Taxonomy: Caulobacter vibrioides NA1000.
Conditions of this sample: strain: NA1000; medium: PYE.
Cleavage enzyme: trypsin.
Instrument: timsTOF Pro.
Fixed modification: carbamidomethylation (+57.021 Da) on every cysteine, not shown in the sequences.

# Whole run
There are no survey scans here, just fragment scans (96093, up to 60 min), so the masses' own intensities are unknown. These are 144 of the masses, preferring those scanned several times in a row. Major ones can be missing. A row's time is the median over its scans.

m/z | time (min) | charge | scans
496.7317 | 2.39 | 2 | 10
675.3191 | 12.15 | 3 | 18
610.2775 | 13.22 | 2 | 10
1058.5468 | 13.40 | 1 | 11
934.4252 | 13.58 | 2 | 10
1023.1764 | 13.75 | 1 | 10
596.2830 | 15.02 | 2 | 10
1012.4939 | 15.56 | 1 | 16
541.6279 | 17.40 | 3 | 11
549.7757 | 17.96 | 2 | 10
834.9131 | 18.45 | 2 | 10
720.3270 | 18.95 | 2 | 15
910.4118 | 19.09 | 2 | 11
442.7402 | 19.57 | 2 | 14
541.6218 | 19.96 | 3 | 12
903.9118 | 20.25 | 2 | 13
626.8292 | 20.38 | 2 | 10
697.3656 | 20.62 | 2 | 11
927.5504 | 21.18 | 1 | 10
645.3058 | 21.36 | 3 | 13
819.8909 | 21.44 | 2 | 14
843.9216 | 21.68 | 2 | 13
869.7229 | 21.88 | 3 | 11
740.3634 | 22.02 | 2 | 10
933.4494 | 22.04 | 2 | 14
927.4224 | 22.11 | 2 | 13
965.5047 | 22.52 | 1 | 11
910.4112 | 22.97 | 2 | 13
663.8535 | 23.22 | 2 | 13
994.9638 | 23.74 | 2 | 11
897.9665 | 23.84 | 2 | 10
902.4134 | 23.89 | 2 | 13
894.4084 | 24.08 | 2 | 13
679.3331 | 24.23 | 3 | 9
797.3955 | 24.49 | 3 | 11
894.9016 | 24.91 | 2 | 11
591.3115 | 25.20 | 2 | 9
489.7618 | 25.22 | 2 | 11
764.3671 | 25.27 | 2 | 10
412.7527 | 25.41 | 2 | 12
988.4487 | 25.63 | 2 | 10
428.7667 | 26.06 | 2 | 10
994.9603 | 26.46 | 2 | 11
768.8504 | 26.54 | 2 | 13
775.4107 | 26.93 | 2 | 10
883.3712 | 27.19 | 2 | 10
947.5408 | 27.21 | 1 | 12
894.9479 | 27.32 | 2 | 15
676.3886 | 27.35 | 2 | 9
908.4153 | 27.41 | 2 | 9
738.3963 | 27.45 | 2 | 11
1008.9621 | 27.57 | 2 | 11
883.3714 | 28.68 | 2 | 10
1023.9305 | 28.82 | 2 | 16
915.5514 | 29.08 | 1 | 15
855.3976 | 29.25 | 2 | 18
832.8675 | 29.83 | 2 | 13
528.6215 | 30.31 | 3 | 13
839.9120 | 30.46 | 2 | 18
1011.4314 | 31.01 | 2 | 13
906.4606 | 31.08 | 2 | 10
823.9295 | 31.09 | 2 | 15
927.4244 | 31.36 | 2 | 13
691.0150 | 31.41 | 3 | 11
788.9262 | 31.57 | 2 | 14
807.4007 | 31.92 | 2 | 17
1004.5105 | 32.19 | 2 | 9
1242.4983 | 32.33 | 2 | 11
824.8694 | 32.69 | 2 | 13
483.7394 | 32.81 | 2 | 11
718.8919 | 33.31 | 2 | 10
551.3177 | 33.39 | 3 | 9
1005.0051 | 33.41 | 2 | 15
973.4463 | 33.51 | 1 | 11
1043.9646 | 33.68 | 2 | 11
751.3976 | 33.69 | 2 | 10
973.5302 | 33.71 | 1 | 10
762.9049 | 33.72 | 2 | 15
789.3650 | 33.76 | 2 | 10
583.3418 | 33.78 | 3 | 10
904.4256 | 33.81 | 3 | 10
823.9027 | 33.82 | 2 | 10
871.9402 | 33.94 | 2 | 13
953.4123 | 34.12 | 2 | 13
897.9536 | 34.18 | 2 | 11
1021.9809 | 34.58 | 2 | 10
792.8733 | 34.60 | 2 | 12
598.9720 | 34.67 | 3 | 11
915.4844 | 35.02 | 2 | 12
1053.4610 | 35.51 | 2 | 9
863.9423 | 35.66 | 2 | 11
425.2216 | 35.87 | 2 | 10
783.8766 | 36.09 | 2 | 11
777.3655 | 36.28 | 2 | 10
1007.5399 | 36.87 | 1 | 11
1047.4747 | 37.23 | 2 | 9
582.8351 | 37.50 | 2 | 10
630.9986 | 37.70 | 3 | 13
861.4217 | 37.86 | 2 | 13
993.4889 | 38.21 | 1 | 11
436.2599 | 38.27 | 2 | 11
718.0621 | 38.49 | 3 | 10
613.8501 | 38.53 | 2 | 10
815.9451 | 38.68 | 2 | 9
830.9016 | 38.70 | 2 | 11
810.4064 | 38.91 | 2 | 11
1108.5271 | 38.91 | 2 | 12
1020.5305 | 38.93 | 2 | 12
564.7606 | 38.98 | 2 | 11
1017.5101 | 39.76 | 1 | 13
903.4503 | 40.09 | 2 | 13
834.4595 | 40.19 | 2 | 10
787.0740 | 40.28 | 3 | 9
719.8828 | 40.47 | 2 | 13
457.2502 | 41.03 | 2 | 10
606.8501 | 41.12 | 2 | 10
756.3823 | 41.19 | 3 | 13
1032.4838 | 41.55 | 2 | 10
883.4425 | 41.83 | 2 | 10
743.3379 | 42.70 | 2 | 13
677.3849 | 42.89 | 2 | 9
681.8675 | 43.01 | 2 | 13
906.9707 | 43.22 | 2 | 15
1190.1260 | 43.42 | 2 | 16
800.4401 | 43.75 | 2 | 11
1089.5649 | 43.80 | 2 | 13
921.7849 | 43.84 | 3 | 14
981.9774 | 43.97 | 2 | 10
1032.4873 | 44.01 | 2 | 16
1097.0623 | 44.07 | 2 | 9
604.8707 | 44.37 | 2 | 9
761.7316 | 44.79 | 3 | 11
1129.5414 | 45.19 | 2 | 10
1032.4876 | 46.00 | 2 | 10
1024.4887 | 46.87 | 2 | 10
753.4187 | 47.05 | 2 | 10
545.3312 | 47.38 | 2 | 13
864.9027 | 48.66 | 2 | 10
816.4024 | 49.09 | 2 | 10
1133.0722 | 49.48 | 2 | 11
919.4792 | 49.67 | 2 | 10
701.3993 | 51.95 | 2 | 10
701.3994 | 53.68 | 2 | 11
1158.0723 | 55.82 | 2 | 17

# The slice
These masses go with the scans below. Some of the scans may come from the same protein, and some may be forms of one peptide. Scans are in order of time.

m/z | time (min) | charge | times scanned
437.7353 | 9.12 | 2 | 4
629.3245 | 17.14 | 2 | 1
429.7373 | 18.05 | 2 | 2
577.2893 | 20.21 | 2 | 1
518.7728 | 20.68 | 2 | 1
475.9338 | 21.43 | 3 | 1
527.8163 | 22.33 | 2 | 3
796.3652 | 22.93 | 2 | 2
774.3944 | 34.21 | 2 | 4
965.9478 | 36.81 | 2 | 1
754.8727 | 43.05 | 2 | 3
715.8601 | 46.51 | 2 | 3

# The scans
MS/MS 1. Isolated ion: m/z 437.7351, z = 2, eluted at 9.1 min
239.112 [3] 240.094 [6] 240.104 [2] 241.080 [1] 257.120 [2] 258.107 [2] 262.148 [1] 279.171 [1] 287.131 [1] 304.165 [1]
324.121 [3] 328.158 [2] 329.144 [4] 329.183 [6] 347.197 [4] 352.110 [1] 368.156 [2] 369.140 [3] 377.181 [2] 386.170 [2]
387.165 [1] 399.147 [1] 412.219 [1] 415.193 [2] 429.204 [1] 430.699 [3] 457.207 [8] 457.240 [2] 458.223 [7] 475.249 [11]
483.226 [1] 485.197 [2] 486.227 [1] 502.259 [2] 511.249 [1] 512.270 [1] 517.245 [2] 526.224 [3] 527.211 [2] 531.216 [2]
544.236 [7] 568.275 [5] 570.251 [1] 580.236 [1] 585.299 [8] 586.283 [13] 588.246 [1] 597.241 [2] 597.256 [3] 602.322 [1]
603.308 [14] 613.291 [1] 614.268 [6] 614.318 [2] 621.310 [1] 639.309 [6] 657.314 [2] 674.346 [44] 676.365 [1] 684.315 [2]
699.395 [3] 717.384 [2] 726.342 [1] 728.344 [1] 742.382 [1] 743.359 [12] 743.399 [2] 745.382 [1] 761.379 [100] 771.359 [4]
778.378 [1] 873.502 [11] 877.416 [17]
Ranking:
1) ISAQQEAK (99%)
Matched peaks:
347.197	y3
475.249	y4
603.308	y5
674.346	y6
761.379	y7
657.314	b6
728.344	b7
329.183	y3-18
457.240	y4-18
458.223	y4-17
585.299	y5-18
586.283	y5-17
743.359	y7-18
511.249	b5-17
639.309	b6-18
258.107	QE internal
328.158	AQQ internal
329.144	QEA internal
415.193	SAQQ internal

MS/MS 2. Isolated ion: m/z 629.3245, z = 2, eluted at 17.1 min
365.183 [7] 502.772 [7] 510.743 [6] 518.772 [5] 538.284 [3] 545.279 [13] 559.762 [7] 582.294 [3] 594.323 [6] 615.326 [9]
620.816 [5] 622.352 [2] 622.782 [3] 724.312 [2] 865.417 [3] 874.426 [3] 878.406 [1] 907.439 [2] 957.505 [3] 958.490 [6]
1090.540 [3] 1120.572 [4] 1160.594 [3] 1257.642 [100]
Ranking: none found

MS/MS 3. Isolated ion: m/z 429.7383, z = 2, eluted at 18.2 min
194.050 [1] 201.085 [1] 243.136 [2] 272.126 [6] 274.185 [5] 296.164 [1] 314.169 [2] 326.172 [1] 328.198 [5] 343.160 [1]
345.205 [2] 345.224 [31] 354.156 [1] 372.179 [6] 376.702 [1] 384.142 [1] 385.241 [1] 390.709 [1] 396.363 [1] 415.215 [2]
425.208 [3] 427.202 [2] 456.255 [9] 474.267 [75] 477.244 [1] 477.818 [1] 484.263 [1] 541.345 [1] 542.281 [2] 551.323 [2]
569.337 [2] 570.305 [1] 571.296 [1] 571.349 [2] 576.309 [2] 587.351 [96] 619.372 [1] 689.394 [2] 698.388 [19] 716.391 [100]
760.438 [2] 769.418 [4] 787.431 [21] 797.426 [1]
Ranking:
1) AAELEAVR (99%)
Matched peaks:
274.185	y2
345.224	y3
474.267	y4
587.351	y5
716.391	y6
787.431	y7
272.126	b3
328.198	y3-17
456.255	y4-18
569.337	y5-18
698.388	y6-18
769.418	y7-18
201.085	AE internal
243.136	EL internal
314.169	AEL internal
372.179	ELE internal

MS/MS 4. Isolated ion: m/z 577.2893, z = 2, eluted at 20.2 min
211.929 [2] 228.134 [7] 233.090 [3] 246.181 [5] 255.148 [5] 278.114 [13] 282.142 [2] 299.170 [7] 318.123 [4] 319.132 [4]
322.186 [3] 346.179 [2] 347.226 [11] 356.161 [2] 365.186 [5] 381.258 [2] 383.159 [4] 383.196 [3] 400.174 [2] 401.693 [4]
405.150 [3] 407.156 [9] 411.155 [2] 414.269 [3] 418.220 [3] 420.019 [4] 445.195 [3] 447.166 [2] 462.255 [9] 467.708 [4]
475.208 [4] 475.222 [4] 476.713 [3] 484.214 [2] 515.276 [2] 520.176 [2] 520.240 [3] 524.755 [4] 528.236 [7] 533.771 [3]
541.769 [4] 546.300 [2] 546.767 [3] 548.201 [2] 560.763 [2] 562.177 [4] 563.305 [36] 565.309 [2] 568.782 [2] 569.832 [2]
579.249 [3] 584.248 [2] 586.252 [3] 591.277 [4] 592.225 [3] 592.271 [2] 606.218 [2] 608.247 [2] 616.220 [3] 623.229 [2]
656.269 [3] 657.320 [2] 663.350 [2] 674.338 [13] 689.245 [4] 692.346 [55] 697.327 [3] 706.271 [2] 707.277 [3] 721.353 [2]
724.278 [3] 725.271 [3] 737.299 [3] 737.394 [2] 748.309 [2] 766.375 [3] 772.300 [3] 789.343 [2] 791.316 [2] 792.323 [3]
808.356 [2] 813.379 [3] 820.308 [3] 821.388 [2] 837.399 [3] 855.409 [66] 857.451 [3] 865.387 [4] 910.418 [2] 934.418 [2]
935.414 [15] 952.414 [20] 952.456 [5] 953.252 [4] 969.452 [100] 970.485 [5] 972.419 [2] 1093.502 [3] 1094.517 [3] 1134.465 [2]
Ranking:
1) ALNYETDTVK (99%)
Matched peaks:
246.181	y2
347.226	y3
462.255	y4
563.305	y5
692.346	y6
855.409	y7
969.452	y8
541.769	y9(2+)
299.170	b3
591.277	b5
674.338	y6-18
837.399	y7-18
952.414	y8-17
476.713	y8-17(2+)
282.142	b3-17
789.343	b7-18
568.782	prec-17(2+)
228.134	LN internal
278.114	NY internal
407.156	NYE internal
520.240	LNYE internal

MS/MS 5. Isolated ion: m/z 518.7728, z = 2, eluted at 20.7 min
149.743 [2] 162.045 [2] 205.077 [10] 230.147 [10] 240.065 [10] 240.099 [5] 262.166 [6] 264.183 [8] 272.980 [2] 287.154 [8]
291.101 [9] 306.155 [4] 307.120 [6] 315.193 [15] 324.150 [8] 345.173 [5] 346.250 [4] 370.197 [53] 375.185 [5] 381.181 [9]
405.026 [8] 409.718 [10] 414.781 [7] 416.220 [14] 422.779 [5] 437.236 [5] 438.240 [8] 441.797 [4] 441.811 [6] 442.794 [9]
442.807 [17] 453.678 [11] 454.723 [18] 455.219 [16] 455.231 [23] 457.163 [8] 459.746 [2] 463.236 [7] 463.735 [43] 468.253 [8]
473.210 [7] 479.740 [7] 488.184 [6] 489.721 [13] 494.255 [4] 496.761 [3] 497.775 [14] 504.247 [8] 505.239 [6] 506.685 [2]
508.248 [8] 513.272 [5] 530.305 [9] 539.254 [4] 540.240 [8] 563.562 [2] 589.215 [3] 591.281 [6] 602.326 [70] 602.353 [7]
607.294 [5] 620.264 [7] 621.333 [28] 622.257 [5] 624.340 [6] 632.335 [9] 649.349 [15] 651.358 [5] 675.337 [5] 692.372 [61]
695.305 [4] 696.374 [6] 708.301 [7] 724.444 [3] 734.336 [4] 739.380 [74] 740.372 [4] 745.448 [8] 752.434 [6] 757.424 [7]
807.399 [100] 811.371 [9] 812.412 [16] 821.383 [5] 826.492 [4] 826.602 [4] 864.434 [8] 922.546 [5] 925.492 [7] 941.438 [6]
Ranking:
1) TKDALEGFR (99%)
Matched peaks:
508.248	y4
621.333	y5
692.372	y6
807.399	y7
468.253	y8(2+)
230.147	b2
345.173	b3
416.220	b4
675.337	y6-17
459.746	y8-17(2+)

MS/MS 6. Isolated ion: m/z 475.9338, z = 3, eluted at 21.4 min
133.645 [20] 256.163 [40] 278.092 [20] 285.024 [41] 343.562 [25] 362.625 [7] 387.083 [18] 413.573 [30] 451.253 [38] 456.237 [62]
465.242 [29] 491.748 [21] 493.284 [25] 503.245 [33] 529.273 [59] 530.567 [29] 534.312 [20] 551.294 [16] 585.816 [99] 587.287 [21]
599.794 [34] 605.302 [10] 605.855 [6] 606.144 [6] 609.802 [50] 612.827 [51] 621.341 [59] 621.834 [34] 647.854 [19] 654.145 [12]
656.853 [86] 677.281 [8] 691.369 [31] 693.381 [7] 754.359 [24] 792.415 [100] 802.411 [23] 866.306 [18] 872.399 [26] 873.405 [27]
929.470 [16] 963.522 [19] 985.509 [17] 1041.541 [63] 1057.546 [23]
Ranking:
1) LAAIGAHTSAGTLSR (99%)
Matched peaks:
691.369	y7
792.415	y8
929.470	y9
465.242	y9(2+)
1057.546	y11
529.273	y11(2+)
585.816	y12(2+)
621.341	y13(2+)
656.853	y14(2+)
256.163	b3
456.237	y9-18(2+)
491.748	y10-18(2+)
612.827	y13-17(2+)
647.854	y14-18(2+)

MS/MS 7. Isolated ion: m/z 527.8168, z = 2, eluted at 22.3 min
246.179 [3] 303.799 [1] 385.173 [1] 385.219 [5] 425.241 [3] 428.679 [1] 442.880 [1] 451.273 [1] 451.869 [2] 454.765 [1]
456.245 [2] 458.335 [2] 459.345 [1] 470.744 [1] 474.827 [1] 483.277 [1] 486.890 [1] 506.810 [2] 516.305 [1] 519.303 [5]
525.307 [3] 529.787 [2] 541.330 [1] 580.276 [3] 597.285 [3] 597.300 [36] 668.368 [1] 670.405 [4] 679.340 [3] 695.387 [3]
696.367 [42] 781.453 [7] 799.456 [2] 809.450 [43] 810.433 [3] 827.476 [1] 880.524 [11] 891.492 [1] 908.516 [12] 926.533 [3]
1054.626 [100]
Ranking:
1) RVEPDVLVK (99%)
Matched peaks:
246.179	y2
458.335	y4
670.405	y6
799.456	y7
385.219	b3
597.300	b5
696.367	b6
809.450	b7
908.516	b8
454.765	b8(2+)
781.453	y7-18
880.524	y8-18
580.276	b5-17
679.340	b6-17
891.492	b8-17
668.368	a6
519.303	prec-17(2+)
1054.626	prec
425.241	PDVL internal

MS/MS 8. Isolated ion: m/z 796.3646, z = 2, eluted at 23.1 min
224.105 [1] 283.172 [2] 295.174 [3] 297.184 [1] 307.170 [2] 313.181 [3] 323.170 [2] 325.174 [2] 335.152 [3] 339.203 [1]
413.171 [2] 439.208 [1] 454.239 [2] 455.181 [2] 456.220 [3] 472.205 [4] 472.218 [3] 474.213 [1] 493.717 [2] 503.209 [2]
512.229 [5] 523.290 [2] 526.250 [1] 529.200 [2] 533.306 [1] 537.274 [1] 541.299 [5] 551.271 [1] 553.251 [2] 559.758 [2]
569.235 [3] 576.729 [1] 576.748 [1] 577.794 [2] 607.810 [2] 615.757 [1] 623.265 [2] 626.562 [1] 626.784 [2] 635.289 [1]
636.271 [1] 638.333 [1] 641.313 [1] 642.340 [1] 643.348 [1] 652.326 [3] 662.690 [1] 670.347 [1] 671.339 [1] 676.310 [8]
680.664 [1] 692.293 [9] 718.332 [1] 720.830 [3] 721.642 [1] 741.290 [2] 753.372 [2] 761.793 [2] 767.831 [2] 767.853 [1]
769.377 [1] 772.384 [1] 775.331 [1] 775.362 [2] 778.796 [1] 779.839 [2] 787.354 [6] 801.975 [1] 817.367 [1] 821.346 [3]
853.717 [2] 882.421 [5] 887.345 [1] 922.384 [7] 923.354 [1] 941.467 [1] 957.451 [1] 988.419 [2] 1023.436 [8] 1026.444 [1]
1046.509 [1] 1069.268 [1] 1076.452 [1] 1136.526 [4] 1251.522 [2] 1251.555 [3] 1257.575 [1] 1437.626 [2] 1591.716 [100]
Ranking:
1) GPSVDLTTEGYHCR (99%)
Matched peaks:
335.152	y2
472.205	y3
692.293	y5
821.346	y6
922.384	y7
1023.436	y8
512.229	y8(2+)
1136.526	y9
1251.555	y10
1437.626	y12
767.853	y13(2+)
670.347	b7
957.451	b10
1257.575	b12
455.181	y3-17
503.209	y8-18(2+)
559.758	y9-18(2+)
224.105	b3-18
323.170	b4-18
652.326	b7-18
753.372	b8-18
882.421	b9-18
787.354	prec-18(2+)
1591.716	prec

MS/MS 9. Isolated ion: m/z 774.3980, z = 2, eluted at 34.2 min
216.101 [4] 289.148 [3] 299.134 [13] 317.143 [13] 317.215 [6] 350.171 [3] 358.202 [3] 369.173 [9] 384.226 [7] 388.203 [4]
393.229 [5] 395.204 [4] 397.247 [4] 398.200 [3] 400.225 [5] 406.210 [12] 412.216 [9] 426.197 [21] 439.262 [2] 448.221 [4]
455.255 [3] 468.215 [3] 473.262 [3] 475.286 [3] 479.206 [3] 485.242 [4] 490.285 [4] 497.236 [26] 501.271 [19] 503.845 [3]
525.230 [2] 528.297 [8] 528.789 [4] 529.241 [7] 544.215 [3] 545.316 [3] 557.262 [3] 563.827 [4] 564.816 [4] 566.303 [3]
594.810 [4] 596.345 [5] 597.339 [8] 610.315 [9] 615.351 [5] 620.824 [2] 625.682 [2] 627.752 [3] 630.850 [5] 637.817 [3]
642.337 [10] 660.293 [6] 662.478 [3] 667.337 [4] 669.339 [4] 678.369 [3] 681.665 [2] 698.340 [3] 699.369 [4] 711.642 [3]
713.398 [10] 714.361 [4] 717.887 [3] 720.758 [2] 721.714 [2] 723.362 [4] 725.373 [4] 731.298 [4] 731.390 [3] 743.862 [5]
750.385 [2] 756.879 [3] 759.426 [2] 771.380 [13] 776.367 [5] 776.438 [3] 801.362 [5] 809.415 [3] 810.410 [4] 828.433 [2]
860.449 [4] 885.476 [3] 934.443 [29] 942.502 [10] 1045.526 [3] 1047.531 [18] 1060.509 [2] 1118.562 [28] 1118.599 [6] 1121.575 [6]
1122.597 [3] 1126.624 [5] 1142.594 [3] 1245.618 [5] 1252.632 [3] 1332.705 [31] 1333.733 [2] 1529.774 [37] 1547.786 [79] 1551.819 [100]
Ranking:
1) SQTIALYEHVMAGK (99%)
Matched peaks:
406.210	y4
642.337	y6
771.380	y7
934.443	y8
1047.531	y9
1118.562	y10
1332.705	y12
216.101	b2
317.143	b3
501.271	b5
1142.594	b10
388.203	y4-18
299.134	b3-18
412.216	b4-18
596.345	b6-18
289.148	a3
1547.786	prec
529.241	YEHV internal

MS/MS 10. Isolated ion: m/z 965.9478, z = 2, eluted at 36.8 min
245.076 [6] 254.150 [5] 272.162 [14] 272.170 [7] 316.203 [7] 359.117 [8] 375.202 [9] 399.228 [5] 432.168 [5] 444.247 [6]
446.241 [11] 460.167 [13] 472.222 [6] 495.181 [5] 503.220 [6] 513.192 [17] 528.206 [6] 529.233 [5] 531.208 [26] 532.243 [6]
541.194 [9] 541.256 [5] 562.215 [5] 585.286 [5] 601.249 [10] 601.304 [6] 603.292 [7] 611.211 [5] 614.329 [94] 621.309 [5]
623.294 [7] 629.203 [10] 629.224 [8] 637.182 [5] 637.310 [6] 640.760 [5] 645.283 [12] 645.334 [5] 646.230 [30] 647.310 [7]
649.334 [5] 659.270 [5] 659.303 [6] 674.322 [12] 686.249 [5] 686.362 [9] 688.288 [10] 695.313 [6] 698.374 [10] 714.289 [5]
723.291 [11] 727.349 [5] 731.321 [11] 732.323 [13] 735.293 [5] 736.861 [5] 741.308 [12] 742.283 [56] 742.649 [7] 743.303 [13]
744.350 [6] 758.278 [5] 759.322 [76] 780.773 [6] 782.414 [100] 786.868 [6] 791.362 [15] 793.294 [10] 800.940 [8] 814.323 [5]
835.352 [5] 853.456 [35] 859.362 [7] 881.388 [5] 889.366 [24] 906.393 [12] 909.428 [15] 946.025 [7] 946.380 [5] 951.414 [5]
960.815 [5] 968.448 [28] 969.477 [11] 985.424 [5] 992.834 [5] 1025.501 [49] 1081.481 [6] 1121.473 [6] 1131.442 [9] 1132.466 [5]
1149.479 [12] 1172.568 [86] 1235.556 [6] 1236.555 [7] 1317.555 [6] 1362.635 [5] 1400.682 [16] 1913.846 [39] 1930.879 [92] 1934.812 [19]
Ranking:
1) DENTADIFGDAPAPAAEAR (99%)
Matched peaks:
375.202	y3
446.241	y4
614.329	y6
782.414	y8
853.456	y9
1025.501	y11
1172.568	y12
1400.682	y14
245.076	b2
359.117	b3
460.167	b4
531.208	b5
646.230	b6
759.322	b7
906.393	b8
1149.479	b11
1317.555	b13
727.349	y15-18(2+)
513.192	b5-18
629.203	b6-17
741.308	b7-18
742.283	b7-17
889.366	b8-17
946.380	b9-17
1131.442	b11-18
731.321	a7
1121.473	a11
1930.879	prec

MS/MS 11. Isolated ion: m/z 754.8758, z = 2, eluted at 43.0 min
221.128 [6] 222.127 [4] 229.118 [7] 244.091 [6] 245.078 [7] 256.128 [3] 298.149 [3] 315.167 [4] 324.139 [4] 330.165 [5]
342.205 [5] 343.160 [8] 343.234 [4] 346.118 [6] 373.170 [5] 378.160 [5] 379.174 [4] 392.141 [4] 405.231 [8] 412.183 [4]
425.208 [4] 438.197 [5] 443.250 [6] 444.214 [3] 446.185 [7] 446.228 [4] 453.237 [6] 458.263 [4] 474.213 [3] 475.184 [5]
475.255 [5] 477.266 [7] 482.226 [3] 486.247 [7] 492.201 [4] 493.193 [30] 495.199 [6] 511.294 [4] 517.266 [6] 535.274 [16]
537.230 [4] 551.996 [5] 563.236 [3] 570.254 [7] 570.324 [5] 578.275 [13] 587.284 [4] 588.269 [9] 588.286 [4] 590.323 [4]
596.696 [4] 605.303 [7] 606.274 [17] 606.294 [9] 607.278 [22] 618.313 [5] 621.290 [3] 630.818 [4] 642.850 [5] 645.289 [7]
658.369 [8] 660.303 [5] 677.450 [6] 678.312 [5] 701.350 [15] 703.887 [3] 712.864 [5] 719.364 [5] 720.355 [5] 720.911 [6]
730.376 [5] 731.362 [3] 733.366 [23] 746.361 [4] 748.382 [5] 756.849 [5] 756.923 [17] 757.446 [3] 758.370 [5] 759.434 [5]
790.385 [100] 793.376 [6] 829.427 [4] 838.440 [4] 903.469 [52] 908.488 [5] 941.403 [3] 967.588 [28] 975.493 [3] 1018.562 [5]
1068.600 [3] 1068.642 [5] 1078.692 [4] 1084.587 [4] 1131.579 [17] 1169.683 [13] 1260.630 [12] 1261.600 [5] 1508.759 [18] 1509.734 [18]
Ranking:
1) TFEDLIGQEAMVR (99%)
Matched peaks:
405.231	y3
605.303	y5
733.366	y6
790.385	y7
903.469	y8
1131.579	y10
1260.630	y11
630.818	y11(2+)
378.160	b3
493.193	b4
606.274	b5
719.364	b6
588.286	y5-17
475.184	b4-18
588.269	b5-18
701.350	b6-18
758.370	b7-18
221.128	a2
746.361	prec-17(2+)
342.205	DLI internal

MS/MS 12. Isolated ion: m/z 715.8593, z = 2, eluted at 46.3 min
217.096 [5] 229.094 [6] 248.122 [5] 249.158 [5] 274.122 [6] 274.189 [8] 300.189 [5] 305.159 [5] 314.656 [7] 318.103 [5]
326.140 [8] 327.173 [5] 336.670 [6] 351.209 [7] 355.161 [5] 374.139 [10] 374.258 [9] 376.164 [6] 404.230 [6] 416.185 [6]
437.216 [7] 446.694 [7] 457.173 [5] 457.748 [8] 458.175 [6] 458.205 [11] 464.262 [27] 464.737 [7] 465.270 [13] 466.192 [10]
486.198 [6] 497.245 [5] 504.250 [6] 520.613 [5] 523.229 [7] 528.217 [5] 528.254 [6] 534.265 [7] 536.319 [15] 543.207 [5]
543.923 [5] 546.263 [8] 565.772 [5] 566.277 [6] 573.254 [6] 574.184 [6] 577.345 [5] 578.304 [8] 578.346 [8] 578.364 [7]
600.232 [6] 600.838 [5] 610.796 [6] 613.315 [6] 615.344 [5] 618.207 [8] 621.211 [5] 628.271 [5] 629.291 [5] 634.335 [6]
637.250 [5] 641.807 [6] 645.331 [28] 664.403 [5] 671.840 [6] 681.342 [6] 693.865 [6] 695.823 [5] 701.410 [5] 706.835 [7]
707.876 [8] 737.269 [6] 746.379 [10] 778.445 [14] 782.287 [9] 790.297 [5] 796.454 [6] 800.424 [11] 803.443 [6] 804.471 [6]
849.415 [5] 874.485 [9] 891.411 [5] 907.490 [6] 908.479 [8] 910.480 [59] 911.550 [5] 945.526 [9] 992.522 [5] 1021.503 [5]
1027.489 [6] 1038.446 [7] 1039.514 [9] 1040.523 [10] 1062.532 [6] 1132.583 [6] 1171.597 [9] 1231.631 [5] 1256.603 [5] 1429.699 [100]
Ranking:
1) APDAMAAAEMALIR (90%)
Matched peaks:
803.443	y7
874.485	y8
945.526	y9
355.161	b4
486.198	b5
628.271	b7
1256.603	b13
464.262	y9-18(2+)
671.840	y13-17(2+)
458.205	a5

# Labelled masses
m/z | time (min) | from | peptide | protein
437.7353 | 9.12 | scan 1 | ISAQQEAK | Uncharacterized protein (A0A0H3C6P2)
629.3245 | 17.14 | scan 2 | no label | -
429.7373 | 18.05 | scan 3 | AAELEAVR | Uncharacterized protein (A0A0H3C6P2)
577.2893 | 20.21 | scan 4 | ALNYETDTVK | dnaX
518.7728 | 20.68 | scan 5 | TKDALEGFR | dnaX
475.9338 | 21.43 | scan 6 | LAAIGAHTSAGTLSR | dnaX
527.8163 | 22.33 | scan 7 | RVEPDVLVK | dnaX
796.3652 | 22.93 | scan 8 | GPSVDLTTEGYHCR | dnaX
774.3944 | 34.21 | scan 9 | SQTIALYEHVMAGK | dnaX
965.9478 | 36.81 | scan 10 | DENTADIFGDAPAPAAEAR | dnaX
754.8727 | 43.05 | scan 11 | TFEDLIGQEAMVR | dnaX
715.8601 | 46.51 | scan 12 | APDAMAAAEMALIR | dnaX

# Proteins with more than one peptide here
- Scans 1 and 3: 2 peptides of Uncharacterized protein (CCNA_00375, A0A0H3C6P2). These scans cover residues 13-20 and 46-53 of its 129 residues.
- Scans 4, 5, 6, 7, 8, 9, 10, 11 and 12: 9 peptides of DNA polymerase III subunit gamma/tau (dnaX, A0A0H3C6E2). These scans cover residues 23-41, 67-79, 114-137, 234-242, 306-328, 372-386 and 401-414 of its 608 residues.